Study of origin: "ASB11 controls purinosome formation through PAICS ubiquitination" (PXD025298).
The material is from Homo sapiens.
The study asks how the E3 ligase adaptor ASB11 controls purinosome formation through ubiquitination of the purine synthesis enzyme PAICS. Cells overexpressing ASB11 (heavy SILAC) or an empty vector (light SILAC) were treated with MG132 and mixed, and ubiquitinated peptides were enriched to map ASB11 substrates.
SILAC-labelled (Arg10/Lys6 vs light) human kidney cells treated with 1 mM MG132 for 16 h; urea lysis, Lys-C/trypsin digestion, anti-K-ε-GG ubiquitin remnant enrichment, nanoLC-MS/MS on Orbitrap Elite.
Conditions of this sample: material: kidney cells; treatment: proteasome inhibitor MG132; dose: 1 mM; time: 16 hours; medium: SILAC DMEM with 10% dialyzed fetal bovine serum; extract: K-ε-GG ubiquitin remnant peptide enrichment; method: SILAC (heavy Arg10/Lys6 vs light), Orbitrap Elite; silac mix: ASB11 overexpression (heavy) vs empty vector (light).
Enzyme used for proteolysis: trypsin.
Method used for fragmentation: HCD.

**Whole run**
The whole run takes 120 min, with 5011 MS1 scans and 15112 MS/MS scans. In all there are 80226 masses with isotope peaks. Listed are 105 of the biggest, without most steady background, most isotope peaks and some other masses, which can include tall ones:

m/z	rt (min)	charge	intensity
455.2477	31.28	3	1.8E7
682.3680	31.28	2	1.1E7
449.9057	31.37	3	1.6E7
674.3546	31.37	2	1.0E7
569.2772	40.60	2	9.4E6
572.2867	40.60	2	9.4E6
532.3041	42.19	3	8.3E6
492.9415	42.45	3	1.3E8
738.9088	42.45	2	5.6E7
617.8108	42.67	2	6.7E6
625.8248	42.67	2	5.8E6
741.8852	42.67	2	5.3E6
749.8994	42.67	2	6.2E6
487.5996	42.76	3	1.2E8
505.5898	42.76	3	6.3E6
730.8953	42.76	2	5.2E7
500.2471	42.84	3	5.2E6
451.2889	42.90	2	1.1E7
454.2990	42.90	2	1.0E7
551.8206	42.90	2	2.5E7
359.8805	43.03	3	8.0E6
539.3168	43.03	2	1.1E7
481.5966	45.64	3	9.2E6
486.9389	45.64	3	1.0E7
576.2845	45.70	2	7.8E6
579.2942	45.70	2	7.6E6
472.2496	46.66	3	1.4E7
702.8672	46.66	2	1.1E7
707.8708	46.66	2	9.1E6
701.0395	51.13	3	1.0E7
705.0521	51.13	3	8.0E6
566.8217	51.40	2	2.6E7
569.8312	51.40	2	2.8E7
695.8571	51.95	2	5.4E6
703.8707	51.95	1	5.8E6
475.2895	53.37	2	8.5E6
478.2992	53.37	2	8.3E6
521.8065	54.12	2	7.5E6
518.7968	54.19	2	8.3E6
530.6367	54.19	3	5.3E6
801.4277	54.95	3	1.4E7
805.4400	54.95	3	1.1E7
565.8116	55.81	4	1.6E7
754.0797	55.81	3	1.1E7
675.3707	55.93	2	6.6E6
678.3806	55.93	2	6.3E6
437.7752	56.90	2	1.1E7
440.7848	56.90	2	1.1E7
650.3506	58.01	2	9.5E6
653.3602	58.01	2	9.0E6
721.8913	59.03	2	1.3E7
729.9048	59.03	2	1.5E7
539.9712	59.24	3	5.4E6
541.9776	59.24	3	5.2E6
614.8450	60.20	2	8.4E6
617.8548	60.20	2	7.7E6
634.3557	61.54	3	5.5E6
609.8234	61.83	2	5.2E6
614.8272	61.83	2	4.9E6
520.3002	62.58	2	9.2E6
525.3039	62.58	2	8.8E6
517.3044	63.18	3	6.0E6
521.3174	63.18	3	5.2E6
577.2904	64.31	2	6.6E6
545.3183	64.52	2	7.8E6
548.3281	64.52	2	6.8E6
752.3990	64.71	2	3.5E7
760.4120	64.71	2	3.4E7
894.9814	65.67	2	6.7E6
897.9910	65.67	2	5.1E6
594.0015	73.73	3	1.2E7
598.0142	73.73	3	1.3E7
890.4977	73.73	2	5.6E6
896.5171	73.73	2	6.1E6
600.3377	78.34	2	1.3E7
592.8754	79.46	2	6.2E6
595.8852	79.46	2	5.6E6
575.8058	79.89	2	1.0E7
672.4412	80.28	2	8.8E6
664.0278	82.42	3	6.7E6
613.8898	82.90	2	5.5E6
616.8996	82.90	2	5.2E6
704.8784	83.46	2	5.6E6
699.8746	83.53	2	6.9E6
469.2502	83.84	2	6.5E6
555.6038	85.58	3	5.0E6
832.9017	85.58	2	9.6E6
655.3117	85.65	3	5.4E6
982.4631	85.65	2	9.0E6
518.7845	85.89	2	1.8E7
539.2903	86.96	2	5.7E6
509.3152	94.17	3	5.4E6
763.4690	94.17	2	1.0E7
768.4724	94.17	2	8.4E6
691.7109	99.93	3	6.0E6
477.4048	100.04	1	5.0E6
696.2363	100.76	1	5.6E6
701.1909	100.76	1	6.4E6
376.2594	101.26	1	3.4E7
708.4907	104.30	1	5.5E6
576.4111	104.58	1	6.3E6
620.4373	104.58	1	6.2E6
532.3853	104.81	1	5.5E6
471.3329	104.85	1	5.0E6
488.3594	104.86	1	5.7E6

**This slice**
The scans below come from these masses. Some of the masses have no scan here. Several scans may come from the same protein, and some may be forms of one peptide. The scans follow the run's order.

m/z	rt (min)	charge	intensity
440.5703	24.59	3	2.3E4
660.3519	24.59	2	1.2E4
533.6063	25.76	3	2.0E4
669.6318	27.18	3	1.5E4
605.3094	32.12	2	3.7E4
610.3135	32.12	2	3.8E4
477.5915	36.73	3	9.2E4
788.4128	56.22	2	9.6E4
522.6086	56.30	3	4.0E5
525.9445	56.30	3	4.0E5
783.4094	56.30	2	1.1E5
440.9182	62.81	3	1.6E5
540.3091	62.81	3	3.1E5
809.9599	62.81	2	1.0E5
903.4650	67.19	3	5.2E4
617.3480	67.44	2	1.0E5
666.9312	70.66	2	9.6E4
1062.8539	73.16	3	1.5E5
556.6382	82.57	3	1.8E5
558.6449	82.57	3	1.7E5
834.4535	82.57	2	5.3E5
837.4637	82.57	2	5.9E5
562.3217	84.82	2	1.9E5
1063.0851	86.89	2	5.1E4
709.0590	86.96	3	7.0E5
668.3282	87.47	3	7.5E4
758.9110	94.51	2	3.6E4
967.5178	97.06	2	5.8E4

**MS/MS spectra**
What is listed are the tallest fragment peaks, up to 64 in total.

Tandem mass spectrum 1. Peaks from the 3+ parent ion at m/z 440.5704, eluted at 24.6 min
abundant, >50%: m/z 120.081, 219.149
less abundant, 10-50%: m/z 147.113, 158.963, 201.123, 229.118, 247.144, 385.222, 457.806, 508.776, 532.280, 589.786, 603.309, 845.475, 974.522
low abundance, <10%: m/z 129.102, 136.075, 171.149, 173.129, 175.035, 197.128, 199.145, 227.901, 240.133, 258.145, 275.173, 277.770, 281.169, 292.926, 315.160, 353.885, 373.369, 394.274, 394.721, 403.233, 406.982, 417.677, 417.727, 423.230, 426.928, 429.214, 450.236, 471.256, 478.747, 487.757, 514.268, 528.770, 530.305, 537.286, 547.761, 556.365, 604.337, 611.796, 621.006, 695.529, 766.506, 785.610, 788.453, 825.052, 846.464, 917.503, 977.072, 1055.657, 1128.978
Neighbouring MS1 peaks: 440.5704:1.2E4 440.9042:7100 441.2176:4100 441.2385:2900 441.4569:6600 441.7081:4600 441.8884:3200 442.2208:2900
ID: FVVEK(gg)AEQQK (99%)
Source protein: Prohibitin 1 (PHB1, P35232)
Fragment matches: 120.081 immonium F, 129.102 y1-H2O, 147.113 y1, 171.149 int(VV-CO), 199.145 int(VV), 201.123 int(VE-CO), 219.149 a2, 229.118 int(VE), 247.144 b2, 258.145 y2-NH3, 275.173 y2, 385.222 y3-H2O, 394.721 b6++, 403.233 y3, 423.230 y6++, 450.236 b7-H2O++, 471.256 int(VEK(gg)), 478.747 y7-H2O++, 487.757 y7++, 514.268 y4-H2O, 528.770 y8-NH3++, 532.280 y4, 537.286 y8++, 603.309 y5, 788.453 b6, 845.475 y6, 846.464 y6 13C, 917.503 b7, 974.522 y7

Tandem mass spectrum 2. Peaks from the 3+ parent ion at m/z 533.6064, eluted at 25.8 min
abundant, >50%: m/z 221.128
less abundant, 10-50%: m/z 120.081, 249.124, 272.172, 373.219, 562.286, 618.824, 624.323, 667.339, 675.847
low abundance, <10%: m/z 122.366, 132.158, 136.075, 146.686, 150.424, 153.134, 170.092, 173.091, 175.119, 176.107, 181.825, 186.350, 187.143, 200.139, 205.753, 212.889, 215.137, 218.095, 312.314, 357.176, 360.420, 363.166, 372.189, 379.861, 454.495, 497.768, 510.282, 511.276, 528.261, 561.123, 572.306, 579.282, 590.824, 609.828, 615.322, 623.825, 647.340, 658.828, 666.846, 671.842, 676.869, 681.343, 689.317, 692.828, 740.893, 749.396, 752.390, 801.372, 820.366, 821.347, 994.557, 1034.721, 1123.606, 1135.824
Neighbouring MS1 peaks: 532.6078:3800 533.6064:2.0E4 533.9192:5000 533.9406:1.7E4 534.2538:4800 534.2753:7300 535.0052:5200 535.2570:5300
ID: TFNLEK(gg)QNHTPR (99%)
Source protein: Non-POU domain-containing octamer-binding protein (NONO, Q15233)
Fragment matches: 120.081 immonium F, 175.119 y1, 221.128 a2, 249.124 b2, 272.172 y2, 357.176 int(NLE), 363.166 b3, 372.189 int(EK(gg)), 373.219 y3, 497.768 y7++, 510.282 y4, 562.286 y8++, 609.828 y9-H2O++, 618.824 y9++, 624.323 y5, 666.846 y10-H2O++, 667.339 y10-NH3++, 675.847 y10++, 749.396 y11++, 752.390 y6

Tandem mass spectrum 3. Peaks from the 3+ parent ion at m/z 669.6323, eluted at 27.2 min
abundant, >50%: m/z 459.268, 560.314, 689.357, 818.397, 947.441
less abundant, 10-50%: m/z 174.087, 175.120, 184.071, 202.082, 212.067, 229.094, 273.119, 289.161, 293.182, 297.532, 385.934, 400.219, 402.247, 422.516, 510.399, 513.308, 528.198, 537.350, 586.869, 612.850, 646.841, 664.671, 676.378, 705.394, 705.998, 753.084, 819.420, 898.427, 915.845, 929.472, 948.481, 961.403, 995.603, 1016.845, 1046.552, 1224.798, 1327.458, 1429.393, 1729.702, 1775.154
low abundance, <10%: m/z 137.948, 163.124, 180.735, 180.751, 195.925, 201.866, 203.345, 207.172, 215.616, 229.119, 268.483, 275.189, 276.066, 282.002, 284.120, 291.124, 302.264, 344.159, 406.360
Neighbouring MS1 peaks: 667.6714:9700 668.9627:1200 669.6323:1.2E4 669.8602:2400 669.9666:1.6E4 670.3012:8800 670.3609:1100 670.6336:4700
ID: NNQK(gg)C(cam)DSVEEETGINR (99%)
Source protein: 3-hydroxy-3-methylglutaryl-coenzyme A reductase (HMGCR, P04035)
Fragment matches: 175.120 y1, 212.067 b2-NH3, 229.094 b2, 229.119 int(VE), 276.066 int(C(cam)D), 289.161 y2, 402.247 y3, 459.268 y4, 560.314 y5, 689.357 y6, 818.397 y7, 947.441 y8

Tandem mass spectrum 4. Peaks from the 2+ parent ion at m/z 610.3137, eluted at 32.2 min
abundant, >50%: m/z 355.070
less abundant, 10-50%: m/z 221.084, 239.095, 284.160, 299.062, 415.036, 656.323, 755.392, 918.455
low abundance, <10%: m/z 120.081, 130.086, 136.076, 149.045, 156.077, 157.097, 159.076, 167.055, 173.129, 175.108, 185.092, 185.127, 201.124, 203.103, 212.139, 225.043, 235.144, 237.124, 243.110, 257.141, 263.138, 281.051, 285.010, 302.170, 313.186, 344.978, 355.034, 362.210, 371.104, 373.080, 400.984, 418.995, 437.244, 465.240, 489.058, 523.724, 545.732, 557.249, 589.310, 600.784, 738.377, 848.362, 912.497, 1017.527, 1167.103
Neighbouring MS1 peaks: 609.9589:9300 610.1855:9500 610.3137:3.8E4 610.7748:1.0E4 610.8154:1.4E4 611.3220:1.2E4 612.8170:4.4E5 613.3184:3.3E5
ID: TTVYVVEDQR(+10) (99%)
Source protein: Cysteine-rich and transmembrane domain-containing protein 1 (CYSTM1, Q9H1C7)
Fragment matches: 136.076 immonium Y, 175.108 a2, 185.092 b2-H2O, 185.127 y1, 203.103 b2, 284.160 b3-H2O, 302.170 b3, 313.186 y2, 362.210 int(VYV), 557.249 y4, 656.323 y5, 755.392 y6, 918.455 y7, 1017.527 y8

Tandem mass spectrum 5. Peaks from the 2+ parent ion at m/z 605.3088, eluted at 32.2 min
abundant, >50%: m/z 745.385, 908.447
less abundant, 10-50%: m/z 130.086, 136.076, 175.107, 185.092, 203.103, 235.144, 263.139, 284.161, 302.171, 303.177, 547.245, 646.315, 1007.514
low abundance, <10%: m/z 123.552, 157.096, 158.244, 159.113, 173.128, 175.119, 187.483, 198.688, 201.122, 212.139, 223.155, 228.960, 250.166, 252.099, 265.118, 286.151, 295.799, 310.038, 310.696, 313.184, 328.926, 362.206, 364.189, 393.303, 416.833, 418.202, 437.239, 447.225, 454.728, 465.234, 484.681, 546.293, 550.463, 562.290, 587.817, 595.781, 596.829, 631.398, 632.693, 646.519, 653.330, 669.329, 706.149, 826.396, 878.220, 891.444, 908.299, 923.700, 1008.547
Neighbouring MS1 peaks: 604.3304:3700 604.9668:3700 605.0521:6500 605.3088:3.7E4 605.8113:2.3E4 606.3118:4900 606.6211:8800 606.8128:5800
Against scan 4, this peptide measures about 10.01 Da lighter. Shared peaks include that scan's b2 and b3. Moved by the same mass: scan 4's y1 to 175.119, y2 to 303.177, y4 to 547.245, y5 to 646.315, y6 to 745.385.
ID: TTVYVVEDQR (99%)
Source protein: Cysteine-rich and transmembrane domain-containing protein 1 (CYSTM1, Q9H1C7)
Fragment matches: 136.076 immonium Y, 173.128 int(TV-CO), 175.107 a2, 175.119 y1, 185.092 b2-H2O, 201.122 int(TV), 203.103 b2, 235.144 int(VY-CO), 263.139 int(VY), 284.161 b3-H2O, 286.151 y2-NH3, 302.171 b3, 303.177 y2, 362.206 int(VYV), 364.189 y6-H2O++, 418.202 y3, 437.239 a4, 447.225 b4-H2O, 454.728 y7++, 465.234 b4, 546.293 b5-H2O, 547.245 y4, 646.315 y5, 745.385 y6, 908.447 y7, 1007.514 y8

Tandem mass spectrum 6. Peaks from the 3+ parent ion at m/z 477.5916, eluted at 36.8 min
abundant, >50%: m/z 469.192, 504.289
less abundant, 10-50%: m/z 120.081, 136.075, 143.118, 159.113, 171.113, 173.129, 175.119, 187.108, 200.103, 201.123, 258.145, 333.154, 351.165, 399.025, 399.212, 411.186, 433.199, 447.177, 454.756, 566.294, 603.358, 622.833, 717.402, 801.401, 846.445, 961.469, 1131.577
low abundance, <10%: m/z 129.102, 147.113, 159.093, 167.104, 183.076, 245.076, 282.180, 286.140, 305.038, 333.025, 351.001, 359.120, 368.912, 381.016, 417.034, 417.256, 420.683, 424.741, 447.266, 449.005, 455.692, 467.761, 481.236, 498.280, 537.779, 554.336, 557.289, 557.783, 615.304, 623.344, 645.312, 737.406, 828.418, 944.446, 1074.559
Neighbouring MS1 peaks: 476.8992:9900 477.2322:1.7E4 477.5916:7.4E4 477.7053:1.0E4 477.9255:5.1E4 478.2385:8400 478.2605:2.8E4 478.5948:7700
ID: VSLGLDENVSK(gg)R (99%)
Source protein: 3-hydroxy-3-methylglutaryl-coenzyme A reductase (HMGCR, P04035)
Fragment matches: 159.113 a2, 175.119 y1, 187.108 b2, 258.145 int(SLG), 282.180 b3-H2O, 286.140 int(GLD), 359.120 int(DEN), 417.256 y2, 481.236 y7++, 504.289 y3, 537.779 y8++, 557.289 y9-H2O++, 557.783 y9-NH3++, 566.294 y9++, 603.358 y4, 622.833 y10++, 623.344 y10++ 13C, 717.402 y5, 828.418 b8, 846.445 y6, 944.446 y7-NH3, 961.469 y7, 1074.559 y8, 1131.577 y9

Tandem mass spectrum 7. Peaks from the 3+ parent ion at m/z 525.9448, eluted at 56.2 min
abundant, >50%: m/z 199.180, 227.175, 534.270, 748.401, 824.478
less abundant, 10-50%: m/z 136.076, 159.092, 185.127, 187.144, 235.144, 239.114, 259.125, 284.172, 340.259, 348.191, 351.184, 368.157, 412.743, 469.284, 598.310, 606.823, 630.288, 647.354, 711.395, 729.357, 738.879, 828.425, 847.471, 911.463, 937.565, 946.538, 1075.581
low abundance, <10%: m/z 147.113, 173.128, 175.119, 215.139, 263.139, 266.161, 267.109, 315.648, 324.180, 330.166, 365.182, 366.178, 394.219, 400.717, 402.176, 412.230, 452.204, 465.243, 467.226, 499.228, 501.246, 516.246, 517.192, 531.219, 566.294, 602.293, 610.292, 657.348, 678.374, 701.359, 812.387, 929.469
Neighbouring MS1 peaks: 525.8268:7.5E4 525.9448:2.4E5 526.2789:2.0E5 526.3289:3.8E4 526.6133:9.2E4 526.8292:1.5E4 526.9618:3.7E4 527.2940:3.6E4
ID: VYTHEVVTLWYR(+10) (99%)
Source protein: Cyclin-dependent kinase 1 (CDK1, P06493)
Fragment matches: 136.076 immonium Y, 159.092 immonium W, 185.127 y1, 187.144 int(TL-CO), 215.139 int(TL), 235.144 a2, 239.114 int(TH), 259.125 y3-NH3++, 263.139 b2, 267.109 int(HE), 315.648 b5++, 324.180 y4++, 348.191 y2, 365.182 b6++, 366.178 int(HEV), 368.157 int(THE), 402.176 int(YTH), 465.243 b8++, 467.226 int(THEV), 501.246 b4, 531.219 int(YTHE), 534.270 y3, 598.310 y9-NH3++, 602.293 a5, 606.823 y9++, 630.288 b5, 647.354 y4, 657.348 y10++, 701.359 a6, 729.357 b6, 738.879 y11++, 748.401 y5, 828.425 b7, 847.471 y6, 911.463 b8-H2O, 929.469 b8, 946.538 y7, 1075.581 y8

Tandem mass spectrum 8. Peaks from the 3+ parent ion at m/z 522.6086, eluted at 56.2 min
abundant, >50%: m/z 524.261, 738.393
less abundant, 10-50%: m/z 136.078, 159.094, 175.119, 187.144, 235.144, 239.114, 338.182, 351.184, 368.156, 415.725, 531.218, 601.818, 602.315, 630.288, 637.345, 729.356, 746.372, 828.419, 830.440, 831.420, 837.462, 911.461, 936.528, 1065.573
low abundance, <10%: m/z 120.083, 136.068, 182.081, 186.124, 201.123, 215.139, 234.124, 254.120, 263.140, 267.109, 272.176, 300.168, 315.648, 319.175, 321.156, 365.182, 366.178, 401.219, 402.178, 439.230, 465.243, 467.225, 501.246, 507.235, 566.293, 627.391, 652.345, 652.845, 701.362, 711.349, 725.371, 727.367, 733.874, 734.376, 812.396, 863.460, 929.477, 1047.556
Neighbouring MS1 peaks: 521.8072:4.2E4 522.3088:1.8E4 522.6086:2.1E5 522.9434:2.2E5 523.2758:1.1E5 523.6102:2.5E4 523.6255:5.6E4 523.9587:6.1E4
Against scan 7, the neutral mass is about 10.01 Da lighter. The peaks in common include that scan's b4, b5, b5++, b6, b6++, b7, b8 and b8++. Moved by the same mass, divided by the ion's charge: that scan's y1 to 175.119, y2 to 338.182, y3 to 524.261, y4 to 637.345, y4++ to 319.175.
ID: VYTHEVVTLWYR (99%)
Source protein: Cyclin-dependent kinase 1 (CDK1, P06493)
Fragment matches: 136.078 immonium Y, 159.094 immonium W, 175.119 y1, 187.144 int(TL-CO), 201.123 int(VT), 215.139 int(TL), 235.144 a2, 239.114 int(TH), 254.120 y3-NH3++, 263.140 b2, 267.109 int(HE), 272.176 int(LW-CO), 300.168 int(LW), 315.648 b5++, 319.175 y4++, 321.156 y2-NH3, 338.182 y2, 365.182 b6++, 366.178 int(HEV), 368.156 int(THE), 401.219 int(TLW), 402.178 int(YTH), 465.243 b8++, 467.225 int(THEV), 501.246 b4, 507.235 y3-NH3, 524.261 y3, 531.218 int(YTHE), 601.818 y9++, 602.315 y9++ 13C, 630.288 b5, 637.345 y4, 652.345 y10++, 652.845 y10++ 13C, 701.362 a6, 711.349 b6-H2O, 729.356 b6, 733.874 y11++, 734.376 y11++ 13C, 738.393 y5, 828.419 b7, 837.462 y6, 911.461 b8-H2O, 929.477 b8, 936.528 y7, 1047.556 y8-H2O, 1065.573 y8

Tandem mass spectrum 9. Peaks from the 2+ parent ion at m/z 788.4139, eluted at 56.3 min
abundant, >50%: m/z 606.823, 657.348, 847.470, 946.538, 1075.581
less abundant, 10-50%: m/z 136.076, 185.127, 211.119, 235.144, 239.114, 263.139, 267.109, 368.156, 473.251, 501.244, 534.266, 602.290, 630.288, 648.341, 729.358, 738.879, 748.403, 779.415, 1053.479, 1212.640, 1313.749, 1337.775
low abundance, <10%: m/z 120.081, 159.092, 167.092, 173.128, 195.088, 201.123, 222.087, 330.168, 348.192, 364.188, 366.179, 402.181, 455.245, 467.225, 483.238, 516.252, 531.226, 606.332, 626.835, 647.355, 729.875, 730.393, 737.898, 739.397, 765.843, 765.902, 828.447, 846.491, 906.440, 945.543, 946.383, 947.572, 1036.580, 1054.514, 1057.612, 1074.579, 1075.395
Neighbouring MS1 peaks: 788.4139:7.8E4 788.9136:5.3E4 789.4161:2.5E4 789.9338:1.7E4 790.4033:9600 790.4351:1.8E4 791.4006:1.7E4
Same neutral mass as scan 7, in a different charge state and at about the same time. The peaks in common include that scan's y4, y5, y6, y7, y8, y9++, y10++ and y11++.
ID: VYTHEVVTLWYR(+10) (99%)
Source protein: Cyclin-dependent kinase 1 (CDK1, P06493)
Fragment matches: 136.076 immonium Y, 159.092 immonium W, 173.128 int(VT-CO), 185.127 y1, 201.123 int(VT), 211.119 int(TH-CO), 235.144 a2, 239.114 int(TH), 263.139 b2, 267.109 int(HE), 348.192 y2, 364.188 b3, 366.179 int(HEV), 368.156 int(THE), 402.181 int(YTH), 467.225 int(THEV), 473.251 a4, 483.238 b4-H2O, 501.244 b4, 516.252 y3-H2O, 531.226 int(YTHE), 534.266 y3, 602.290 a5, 606.823 y9++, 630.288 b5, 647.355 y4, 648.341 y10-H2O++, 657.348 y10++, 729.358 b6, 729.875 y11-H2O++, 730.393 y5-H2O, 738.879 y11++, 748.403 y5, 779.415 precursor-H2O++, 847.470 y6, 946.538 y7, 1075.581 y8, 1212.640 y9

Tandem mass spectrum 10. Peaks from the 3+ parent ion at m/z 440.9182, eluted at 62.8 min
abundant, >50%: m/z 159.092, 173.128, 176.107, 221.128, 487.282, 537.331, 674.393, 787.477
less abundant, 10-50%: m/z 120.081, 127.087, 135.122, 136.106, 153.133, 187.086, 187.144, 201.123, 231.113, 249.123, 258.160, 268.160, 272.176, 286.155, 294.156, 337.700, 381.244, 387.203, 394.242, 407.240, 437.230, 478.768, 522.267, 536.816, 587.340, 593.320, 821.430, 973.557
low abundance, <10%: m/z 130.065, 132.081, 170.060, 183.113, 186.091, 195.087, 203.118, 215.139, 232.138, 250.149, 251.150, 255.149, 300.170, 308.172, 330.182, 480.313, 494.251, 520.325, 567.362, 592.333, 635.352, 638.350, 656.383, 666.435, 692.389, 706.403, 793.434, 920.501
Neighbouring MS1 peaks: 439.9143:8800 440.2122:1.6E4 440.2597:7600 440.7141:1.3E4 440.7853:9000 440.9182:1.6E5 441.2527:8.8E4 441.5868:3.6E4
ID: FTVWLHGVLDK(+6) (99%)
Source protein: Zinc finger CCCH domain-containing protein 14 (ZC3H14, Q6PJT7)
Fragment matches: 120.081 immonium F, 135.122 y1-H2O, 136.106 y1-NH3, 153.133 y1, 159.092 immonium W, 173.128 int(TV-CO), 183.113 int(TV-H2O), 195.087 int(HG), 201.123 int(TV), 221.128 a2, 231.113 b2-H2O, 249.123 b2, 250.149 y2-H2O, 251.150 int(LH), 258.160 int(VW-CO), 268.160 y2, 272.176 int(WL-CO), 286.155 int(VW), 294.156 int(HGV), 300.170 int(WL), 308.172 int(LHG), 330.182 b3-H2O, 337.700 y6++, 381.244 y3, 387.203 int(TVW), 394.242 y7++, 407.240 int(LHGV), 437.230 int(WLH), 478.768 y8-NH3++, 480.313 y4, 487.282 y8++, 494.251 int(WLHG), 536.816 y9++, 537.331 y5, 587.340 y10++, 656.383 y6-H2O, 674.393 y6, 787.477 y7, 973.557 y8

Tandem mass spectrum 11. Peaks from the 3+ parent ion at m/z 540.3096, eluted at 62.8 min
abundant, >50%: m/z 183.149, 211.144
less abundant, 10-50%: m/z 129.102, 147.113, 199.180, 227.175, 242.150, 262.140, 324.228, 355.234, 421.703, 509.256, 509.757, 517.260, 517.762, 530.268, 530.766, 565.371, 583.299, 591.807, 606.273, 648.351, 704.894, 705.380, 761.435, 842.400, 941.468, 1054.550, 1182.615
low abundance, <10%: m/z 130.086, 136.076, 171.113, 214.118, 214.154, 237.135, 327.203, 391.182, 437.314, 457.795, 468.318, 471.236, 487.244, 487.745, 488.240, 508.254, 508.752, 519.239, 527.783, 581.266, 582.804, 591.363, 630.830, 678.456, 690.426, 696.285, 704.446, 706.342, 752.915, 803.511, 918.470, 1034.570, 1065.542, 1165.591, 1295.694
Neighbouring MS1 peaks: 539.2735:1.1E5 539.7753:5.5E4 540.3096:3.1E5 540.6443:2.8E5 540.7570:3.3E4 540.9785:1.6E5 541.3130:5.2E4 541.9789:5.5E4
ID: PLILQLVHVSQEDK (99%)
Source protein: Dynamin-1-like protein (DNM1L, O00429)
Fragment matches: 129.102 y1-H2O, 130.086 y1-NH3, 147.113 y1, 183.149 a2, 199.180 int(LI-CO), 211.144 b2, 214.154 int(LQ-CO), 227.175 int(LI), 237.135 int(VH), 242.150 int(LQ), 262.140 y2, 324.228 b3, 355.234 int(ILQ), 391.182 y3, 421.703 y7++, 437.314 b4, 457.795 b8++, 468.318 int(LILQ), 471.236 y8++, 519.239 y4, 527.783 y9++, 565.371 b5, 582.804 y10-H2O++, 583.299 y10-NH3++, 591.807 y10++, 606.273 y5, 648.351 y11++, 678.456 b6, 704.894 y12++, 752.915 y13-NH3++, 761.435 y13++, 842.400 y7, 941.468 y8, 1054.550 y9, 1165.591 y10-NH3, 1182.615 y10, 1295.694 y11

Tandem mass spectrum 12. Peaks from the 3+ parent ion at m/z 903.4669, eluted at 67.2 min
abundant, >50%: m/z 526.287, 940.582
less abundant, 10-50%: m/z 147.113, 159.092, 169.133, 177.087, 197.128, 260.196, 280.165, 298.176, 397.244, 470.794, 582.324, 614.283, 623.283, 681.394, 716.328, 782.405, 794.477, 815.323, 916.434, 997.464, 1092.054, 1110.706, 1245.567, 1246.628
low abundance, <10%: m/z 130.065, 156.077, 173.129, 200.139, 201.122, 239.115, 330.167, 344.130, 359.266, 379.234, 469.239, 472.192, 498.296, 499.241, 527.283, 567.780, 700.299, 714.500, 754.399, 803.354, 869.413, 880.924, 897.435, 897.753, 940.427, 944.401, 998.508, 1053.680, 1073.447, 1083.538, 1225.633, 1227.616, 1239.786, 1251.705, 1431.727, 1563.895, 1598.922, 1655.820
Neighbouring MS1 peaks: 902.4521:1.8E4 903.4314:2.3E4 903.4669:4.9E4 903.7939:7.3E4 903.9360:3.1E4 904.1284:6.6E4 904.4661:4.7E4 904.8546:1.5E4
ID: PVTVEPMDQLDDEEGLPEK(gg)LVIK (90%)
Source protein: Non-POU domain-containing octamer-binding protein (NONO, Q15233)
Fragment matches: 147.113 y1, 169.133 a2, 173.129 int(VT-CO), 197.128 b2, 201.122 int(VT), 260.196 y2, 280.165 b3-H2O, 298.176 b3, 330.167 int(TVE), 344.130 int(PMD), 359.266 y3, 379.234 b4-H2O, 397.244 b4, 469.239 int(PEK(gg)), 470.794 y7++, 472.192 int(PMDQ), 498.296 a5, 526.287 b5, 527.283 b5 13C, 582.324 int(LPEK(gg)), 681.394 int(PEK(gg)LV), 700.299 int(PMDQLD), 794.477 int(PEK(gg)LVI), 869.413 b8, 940.582 y7, 997.464 b9, 1083.538 y18-NH3++, 1092.054 y18++

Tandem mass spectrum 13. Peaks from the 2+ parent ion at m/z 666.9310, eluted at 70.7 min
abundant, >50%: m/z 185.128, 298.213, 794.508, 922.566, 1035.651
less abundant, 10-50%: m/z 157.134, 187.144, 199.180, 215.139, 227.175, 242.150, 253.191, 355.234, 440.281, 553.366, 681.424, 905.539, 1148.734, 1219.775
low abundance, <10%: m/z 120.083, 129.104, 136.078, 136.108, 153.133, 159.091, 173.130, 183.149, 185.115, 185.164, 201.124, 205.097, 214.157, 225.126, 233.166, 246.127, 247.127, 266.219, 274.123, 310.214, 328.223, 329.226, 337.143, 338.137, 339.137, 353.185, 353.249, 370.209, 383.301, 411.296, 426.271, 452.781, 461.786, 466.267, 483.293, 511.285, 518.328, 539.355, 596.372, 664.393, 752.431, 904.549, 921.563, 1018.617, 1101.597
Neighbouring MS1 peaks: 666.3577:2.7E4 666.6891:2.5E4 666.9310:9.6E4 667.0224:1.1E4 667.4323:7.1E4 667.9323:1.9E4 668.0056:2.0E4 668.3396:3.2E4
ID: LALIQLQISSIK(+6) (99%)
Source protein: Omega-amidase NIT2 (NIT2, Q9NQR4)
Fragment matches: 136.108 y1-NH3, 153.133 y1, 157.134 a2, 173.130 int(IS-CO), 185.128 b2, 199.180 int(LI-CO), 201.124 int(IS), 214.157 int(IQ-CO), 227.175 int(LI), 242.150 int(IQ), 266.219 y2, 298.213 b3, 353.249 y3, 355.234 int(LIQ), 370.209 int(QLQ), 383.301 a4, 411.296 b4, 426.271 int(ALIQ), 440.281 y4, 452.781 y8-H2O++, 461.786 y8++, 483.293 int(IQLQ), 518.328 y9++, 539.355 b5, 553.366 y5, 664.393 y6-NH3, 681.424 y6, 794.508 y7, 904.549 y8-H2O, 905.539 y8-NH3, 922.566 y8, 1018.617 y9-NH3, 1035.651 y9, 1148.734 y10, 1219.775 y11

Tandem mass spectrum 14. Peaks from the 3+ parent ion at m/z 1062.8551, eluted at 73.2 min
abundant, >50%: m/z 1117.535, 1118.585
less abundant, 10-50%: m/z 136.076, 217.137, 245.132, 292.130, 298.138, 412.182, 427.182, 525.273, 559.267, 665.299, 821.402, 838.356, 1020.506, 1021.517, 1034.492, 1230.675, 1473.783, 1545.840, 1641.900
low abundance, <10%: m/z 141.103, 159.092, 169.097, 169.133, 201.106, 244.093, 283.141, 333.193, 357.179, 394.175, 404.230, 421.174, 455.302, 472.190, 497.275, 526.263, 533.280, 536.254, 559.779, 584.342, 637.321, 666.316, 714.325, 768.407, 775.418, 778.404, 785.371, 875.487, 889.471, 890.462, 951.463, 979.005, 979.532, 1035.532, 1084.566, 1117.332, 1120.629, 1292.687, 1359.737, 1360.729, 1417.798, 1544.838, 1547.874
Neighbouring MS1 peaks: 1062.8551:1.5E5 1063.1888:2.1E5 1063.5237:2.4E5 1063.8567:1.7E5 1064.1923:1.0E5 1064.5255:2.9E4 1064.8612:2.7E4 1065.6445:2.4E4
ID: LMYQELK(gg)VPAEEPANELPMNEIEAWK (99%)
Source protein: 5'-3' exonuclease PLD3 (PLD3, Q8IV08)
Fragment matches: 136.076 immonium Y, 159.092 immonium W, 217.137 a2, 245.132 b2, 283.141 int(PAN), 298.138 int(PAE), 333.193 y2, 357.179 int(NEL), 404.230 y3, 412.182 int(EPAN), 421.174 int(YQE), 427.182 int(PAEE), 455.302 int(LK(gg)V), 472.190 int(PMNE), 525.273 int(PANEL), 533.280 y4, 536.254 b4, 559.267 y9++, 584.342 int(ELK(gg)V), 665.299 b5, 714.325 int(PMNEIE), 775.418 y6, 778.404 b6, 821.402 y14++, 889.471 y7, 890.462 y7 13C, 979.005 b16++, 1020.506 b7, 1021.517 b7 13C, 1034.492 y18++, 1035.532 b17++, 1117.535 y9

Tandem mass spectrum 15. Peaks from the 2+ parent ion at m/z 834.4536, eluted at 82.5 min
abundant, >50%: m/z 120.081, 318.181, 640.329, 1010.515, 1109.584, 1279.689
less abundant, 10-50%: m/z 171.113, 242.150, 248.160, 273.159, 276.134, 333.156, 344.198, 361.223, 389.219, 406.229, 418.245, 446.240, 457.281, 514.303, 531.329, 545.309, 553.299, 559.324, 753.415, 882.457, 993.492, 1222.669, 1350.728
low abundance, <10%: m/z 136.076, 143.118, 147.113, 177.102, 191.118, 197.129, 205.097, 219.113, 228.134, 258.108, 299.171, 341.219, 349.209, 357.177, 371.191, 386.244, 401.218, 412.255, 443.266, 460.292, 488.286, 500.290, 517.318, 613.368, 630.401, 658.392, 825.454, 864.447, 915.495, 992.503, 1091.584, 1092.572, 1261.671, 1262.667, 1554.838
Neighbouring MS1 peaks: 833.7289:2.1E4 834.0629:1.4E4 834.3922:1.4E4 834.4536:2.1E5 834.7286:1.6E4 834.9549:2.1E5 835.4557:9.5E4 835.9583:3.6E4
ID: LGFAGLVQEISFGTTK (99%)
Source protein: T-complex protein 1 subunit epsilon (CCT5, P48643)
Fragment matches: 120.081 immonium F, 143.118 a2, 147.113 y1, 171.113 b2, 177.102 int(GF-CO), 191.118 int(FA-CO), 205.097 int(GF), 219.113 int(FA), 228.134 int(VQ), 242.150 int(AGL), 248.160 y2, 258.108 int(QE), 276.134 int(GFA), 318.181 b3, 333.156 int(GFAG), 341.219 int(LVQ), 349.209 y3, 357.177 int(VQE), 361.223 a4, 371.191 int(QEI), 389.219 b4, 406.229 y4, 418.245 a5, 446.240 b5, 531.329 a6, 553.299 y5, 559.324 b6, 630.401 a7, 640.329 y6, 658.392 b7, 753.415 y7, 825.454 precursor-H2O++, 864.447 y8-H2O, 882.457 y8, 915.495 b9, 992.503 y9-H2O, 993.492 y9-NH3, 1010.515 y9, 1091.584 y10-H2O, 1092.572 y10-H2O 13C, 1109.584 y10, 1222.669 y11, 1261.671 y12-H2O, 1262.667 y12-H2O 13C, 1279.689 y12, 1350.728 y13

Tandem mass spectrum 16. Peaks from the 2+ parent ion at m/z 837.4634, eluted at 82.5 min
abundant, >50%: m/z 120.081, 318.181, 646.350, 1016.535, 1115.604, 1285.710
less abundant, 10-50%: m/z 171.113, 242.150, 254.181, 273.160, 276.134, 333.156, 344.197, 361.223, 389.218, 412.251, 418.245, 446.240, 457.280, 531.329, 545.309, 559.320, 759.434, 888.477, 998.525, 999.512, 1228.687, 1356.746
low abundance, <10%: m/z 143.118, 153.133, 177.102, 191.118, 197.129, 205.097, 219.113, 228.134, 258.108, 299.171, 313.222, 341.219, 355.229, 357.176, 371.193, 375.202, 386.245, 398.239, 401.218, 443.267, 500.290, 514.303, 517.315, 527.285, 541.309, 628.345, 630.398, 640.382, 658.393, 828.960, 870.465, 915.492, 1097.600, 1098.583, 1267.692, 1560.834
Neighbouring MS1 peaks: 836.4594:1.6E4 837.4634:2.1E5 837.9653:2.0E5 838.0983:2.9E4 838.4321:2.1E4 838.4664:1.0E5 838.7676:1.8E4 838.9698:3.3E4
Relative to scan 15, this peptide measures about 6.02 Da heavier. Recurring here: scan 15's b2, b3, b4, b5, b6, b7 and b9. Shifted by that mass: that scan's y1 to 153.133, y2 to 254.181, y3 to 355.229, y4 to 412.251, y6 to 646.350.
ID: LGFAGLVQEISFGTTK(+6) (99%)
Source protein: T-complex protein 1 subunit epsilon (CCT5, P48643)
Fragment matches: 120.081 immonium F, 143.118 a2, 153.133 y1, 171.113 b2, 177.102 int(GF-CO), 191.118 int(FA-CO), 205.097 int(GF), 219.113 int(FA), 228.134 int(VQ), 242.150 int(AGL), 254.181 y2, 258.108 int(QE), 276.134 int(GFA), 318.181 b3, 333.156 int(GFAG), 341.219 int(LVQ), 355.229 y3, 357.176 int(VQE), 361.223 a4, 371.193 int(QEI), 389.218 b4, 398.239 int(GLVQ), 412.251 y4, 418.245 a5, 446.240 b5, 531.329 a6, 541.309 b6-H2O, 559.320 b6, 628.345 y6-H2O, 630.398 a7, 640.382 b7-H2O, 646.350 y6, 658.393 b7, 759.434 y7, 870.465 y8-H2O, 888.477 y8, 915.492 b9, 998.525 y9-H2O, 999.512 y9-NH3, 1016.535 y9, 1097.600 b11-H2O, 1098.583 b11-NH3, 1115.604 b11, 1228.687 y11, 1267.692 y12-H2O, 1285.710 y12, 1356.746 y13, 1560.834 y15

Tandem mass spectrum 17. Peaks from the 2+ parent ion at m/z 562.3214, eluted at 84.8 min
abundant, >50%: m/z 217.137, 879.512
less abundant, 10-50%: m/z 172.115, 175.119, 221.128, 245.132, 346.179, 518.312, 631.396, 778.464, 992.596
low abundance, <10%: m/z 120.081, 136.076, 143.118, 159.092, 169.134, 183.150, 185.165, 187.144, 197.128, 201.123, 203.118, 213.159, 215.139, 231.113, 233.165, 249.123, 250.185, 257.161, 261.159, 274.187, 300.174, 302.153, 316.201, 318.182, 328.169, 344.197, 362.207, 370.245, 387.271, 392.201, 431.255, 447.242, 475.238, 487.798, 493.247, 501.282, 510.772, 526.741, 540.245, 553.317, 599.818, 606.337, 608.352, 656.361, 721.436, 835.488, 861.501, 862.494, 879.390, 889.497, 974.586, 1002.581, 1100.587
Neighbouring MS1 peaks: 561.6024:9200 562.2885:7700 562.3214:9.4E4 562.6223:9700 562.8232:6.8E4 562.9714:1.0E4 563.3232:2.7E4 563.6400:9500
ID: MLTFLMLVR (99%)
Source protein: Cullin-associated NEDD8-dissociated protein 1 (CAND1, Q86VP6)
Fragment matches: 120.081 immonium F, 175.119 y1, 185.165 int(LV-CO), 187.144 int(LT-CO), 197.128 int(LT-H2O), 213.159 int(LV), 215.139 int(LT), 217.137 a2, 221.128 int(TF-CO), 231.113 int(TF-H2O), 233.165 int(FL-CO), 245.132 b2, 249.123 int(TF), 257.161 y2-NH3, 261.159 int(FL), 274.187 y2, 316.201 y5++, 318.182 a3, 328.169 b3-H2O, 344.197 int(MLV), 346.179 b3, 362.207 int(LTF), 370.245 y3-NH3, 387.271 y3, 392.201 int(FLM), 431.255 y7-H2O++, 475.238 b4-H2O, 487.798 y8-H2O++, 493.247 b4, 501.282 y4-NH3, 518.312 y4, 553.317 precursor-H2O++, 606.337 b5, 631.396 y5, 778.464 y6, 861.501 y7-H2O, 862.494 y7-H2O 13C, 879.512 y7, 974.586 y8-H2O, 992.596 y8

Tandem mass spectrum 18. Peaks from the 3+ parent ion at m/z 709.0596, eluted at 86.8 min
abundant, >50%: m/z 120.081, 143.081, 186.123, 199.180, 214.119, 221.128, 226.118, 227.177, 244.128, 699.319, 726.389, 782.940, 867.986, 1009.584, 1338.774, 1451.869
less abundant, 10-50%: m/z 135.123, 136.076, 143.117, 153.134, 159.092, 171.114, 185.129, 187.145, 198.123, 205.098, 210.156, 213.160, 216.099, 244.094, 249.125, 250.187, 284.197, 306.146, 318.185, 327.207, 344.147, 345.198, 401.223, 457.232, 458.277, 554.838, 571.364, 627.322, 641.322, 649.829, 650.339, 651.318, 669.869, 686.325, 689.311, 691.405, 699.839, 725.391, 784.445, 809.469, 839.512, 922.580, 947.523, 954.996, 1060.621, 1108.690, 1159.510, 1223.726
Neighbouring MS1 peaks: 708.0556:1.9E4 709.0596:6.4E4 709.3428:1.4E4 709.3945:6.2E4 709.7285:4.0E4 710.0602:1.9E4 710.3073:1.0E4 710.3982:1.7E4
ID: AATFGLILDDVSLTHLTFGK(+6) (99%)
Source protein: Prohibitin 1 (PHB1, P35232)
Fragment matches: 120.081 immonium F, 135.123 y1-H2O, 143.081 b2, 143.117 int(GL-CO), 153.134 y1, 171.114 int(GL), 199.180 int(LI-CO), 205.098 int(FG), 210.156 y2, 221.128 y4-NH3++, 226.118 b3-H2O, 227.177 int(LI), 244.128 b3, 249.125 int(TF), 284.197 int(GLI), 306.146 int(TFG), 318.185 int(FGL), 344.147 int(LDD), 457.232 int(ILDD), 458.277 y4, 554.838 y10++, 571.364 y5, 669.869 y12++, 691.405 y6-NH3, 726.389 y13++, 782.940 y14++, 809.469 y7, 839.512 y15++, 867.986 y16++, 922.580 y8, 1009.584 y9, 1108.690 y10, 1223.726 y11

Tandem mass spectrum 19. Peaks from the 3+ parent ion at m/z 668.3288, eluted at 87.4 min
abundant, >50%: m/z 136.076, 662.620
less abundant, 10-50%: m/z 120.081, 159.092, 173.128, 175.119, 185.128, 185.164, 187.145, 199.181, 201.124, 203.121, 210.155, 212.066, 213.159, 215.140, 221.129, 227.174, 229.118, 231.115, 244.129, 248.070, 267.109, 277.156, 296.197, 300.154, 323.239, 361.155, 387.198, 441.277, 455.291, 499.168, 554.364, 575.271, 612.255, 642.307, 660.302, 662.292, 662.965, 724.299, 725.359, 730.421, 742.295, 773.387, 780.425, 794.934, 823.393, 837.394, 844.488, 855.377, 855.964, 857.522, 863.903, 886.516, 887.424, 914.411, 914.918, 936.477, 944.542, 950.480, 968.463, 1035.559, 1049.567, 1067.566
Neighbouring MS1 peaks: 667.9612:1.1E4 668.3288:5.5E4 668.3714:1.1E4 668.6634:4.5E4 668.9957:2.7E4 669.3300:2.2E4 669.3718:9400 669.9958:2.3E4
ID: IDALSC(cam)LYVILC(cam)NHSPQ (99%)
Source protein: Cullin-associated NEDD8-dissociated protein 1 (CAND1, Q86VP6)
Fragment matches: 136.076 immonium Y, 201.124 a2, 229.118 b2, 244.129 y2, 300.154 b3, 361.155 int(LSC(cam)), 499.168 int(C(cam)NHS), 660.302 b6, 742.295 y6, 773.387 b7, 855.377 y7, 968.463 y8

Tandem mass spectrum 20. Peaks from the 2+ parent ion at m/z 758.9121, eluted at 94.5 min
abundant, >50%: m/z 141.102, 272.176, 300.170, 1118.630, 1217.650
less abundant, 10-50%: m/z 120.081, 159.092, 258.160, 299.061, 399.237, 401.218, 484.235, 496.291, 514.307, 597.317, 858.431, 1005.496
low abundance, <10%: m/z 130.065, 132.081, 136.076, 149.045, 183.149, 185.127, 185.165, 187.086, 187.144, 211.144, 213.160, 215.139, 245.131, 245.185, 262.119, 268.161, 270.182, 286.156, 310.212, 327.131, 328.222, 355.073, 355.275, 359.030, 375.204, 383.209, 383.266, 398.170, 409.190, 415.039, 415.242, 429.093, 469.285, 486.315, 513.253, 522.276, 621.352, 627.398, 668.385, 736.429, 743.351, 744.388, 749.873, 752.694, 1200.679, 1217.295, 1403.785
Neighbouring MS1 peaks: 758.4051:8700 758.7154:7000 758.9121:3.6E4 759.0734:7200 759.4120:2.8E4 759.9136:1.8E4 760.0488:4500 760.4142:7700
ID: IWVIFNFLSEDK(+6) (99%)
Source protein: Switch-associated protein 70 (SWAP70, Q9UH65)
Fragment matches: 120.081 immonium F, 159.092 immonium W, 185.165 int(VI-CO), 213.160 int(VI), 258.160 int(WV-CO), 262.119 int(FN), 268.161 y2, 272.176 a2, 286.156 int(WV), 300.170 b2, 375.204 int(IFN), 399.237 b3, 409.190 int(FNF), 484.235 y4, 522.276 int(IFNF), 597.317 y5, 744.388 y6, 858.431 y7, 1005.496 y8, 1217.650 y10

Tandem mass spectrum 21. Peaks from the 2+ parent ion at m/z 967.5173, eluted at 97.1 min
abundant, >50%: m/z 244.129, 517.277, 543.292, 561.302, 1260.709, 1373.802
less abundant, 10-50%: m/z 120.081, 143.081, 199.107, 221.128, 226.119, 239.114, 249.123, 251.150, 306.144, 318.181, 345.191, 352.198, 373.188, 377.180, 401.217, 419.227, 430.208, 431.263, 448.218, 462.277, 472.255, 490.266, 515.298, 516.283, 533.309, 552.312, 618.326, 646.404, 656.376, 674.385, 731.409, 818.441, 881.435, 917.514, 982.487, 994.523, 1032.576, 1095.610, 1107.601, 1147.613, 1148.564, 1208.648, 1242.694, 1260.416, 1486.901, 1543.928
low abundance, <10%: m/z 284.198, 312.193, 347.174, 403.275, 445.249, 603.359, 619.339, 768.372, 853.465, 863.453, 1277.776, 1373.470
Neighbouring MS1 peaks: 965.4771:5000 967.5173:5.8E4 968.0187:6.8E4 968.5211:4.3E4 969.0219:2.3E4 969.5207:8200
Against scan 18, this peptide measures about 191.14 Da lighter. Recurring here: scan 18's b2 and b3. Moved by the same mass: scan 18's y7 to 618.326 (y5 here), y9 to 818.441 (y7 here).
ID: AATFGLILDDVSLTHLTF (99%)
Source protein: Prohibitin 1 (PHB1, P35232)
Fragment matches: 120.081 immonium F, 143.081 b2, 226.119 b3-H2O, 244.129 b3, 249.123 y2-H2O, 284.198 int(GLI), 306.144 int(TFG), 318.181 int(FGL), 352.198 int(LTH), 373.188 b4-H2O, 377.180 int(ATFG), 419.227 int(TFGL), 430.208 b5-H2O, 431.263 int(FGLI), 448.218 b5, 517.277 y4, 533.309 a6, 543.292 b6-H2O, 561.302 b6, 618.326 y5, 619.339 y5 13C, 656.376 b7-H2O, 674.385 b7, 731.409 y6, 818.441 y7, 917.514 y8

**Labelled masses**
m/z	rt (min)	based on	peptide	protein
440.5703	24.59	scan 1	FVVEK(gg)AEQQK	PHB1
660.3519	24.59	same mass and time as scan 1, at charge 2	FVVEK(gg)AEQQK	PHB1
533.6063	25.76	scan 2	TFNLEK(gg)QNHTPR	NONO
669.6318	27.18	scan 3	NNQK(gg)C(cam)DSVEEETGINR	HMGCR
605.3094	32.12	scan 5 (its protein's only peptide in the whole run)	TTVYVVEDQR	CYSTM1 (rests on one peptide)
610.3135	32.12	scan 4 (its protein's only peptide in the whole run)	TTVYVVEDQR(+10)	CYSTM1 (rests on one peptide)
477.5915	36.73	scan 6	VSLGLDENVSK(gg)R	HMGCR
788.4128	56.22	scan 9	VYTHEVVTLWYR(+10)	CDK1
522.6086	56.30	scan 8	VYTHEVVTLWYR	CDK1
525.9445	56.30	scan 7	VYTHEVVTLWYR(+10)	CDK1
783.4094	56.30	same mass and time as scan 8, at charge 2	VYTHEVVTLWYR	CDK1
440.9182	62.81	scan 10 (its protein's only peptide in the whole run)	FTVWLHGVLDK(+6)	ZC3H14 (rests on one peptide)
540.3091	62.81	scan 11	PLILQLVHVSQEDK	DNM1L
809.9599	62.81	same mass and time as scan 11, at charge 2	PLILQLVHVSQEDK	DNM1L
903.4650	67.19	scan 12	PVTVEPMDQLDDEEGLPEK(gg)LVIK	NONO
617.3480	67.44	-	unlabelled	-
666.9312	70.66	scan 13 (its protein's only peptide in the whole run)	LALIQLQISSIK(+6)	NIT2 (rests on one peptide)
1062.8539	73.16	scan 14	LMYQELK(gg)VPAEEPANELPMNEIEAWK	PLD3
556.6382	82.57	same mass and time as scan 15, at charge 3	LGFAGLVQEISFGTTK	CCT5
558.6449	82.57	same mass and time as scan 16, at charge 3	LGFAGLVQEISFGTTK(+6)	CCT5
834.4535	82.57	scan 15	LGFAGLVQEISFGTTK	CCT5
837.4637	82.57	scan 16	LGFAGLVQEISFGTTK(+6)	CCT5
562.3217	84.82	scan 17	MLTFLMLVR	CAND1
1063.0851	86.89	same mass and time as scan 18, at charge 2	AATFGLILDDVSLTHLTFGK(+6)	PHB1
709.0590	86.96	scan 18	AATFGLILDDVSLTHLTFGK(+6)	PHB1
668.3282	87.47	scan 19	IDALSC(cam)LYVILC(cam)NHSPQ	CAND1
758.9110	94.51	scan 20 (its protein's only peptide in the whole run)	IWVIFNFLSEDK(+6)	SWAP70 (rests on one peptide)
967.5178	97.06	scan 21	AATFGLILDDVSLTHLTF	PHB1

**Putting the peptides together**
- Scans 1, 18 and 21: 3 peptides of Prohibitin 1 (PHB1, P35232). These scans cover residues 158-177 and 198-207 of its 272 residues.
- Scans 2 and 12: 2 peptides of Non-POU domain-containing octamer-binding protein (NONO, Q15233). These scans cover residues 6-17 and 221-243 of its 471 residues.
- Scans 3 and 6: 2 peptides of 3-hydroxy-3-methylglutaryl-coenzyme A reductase (HMGCR, P04035). These scans cover residues 289-300 and 378-393 of its 888 residues.
- Scans 17 and 19: 2 peptides of Cullin-associated NEDD8-dissociated protein 1 (CAND1, Q86VP6). These scans cover residues 495-511 and 1121-1129 of its 1230 residues.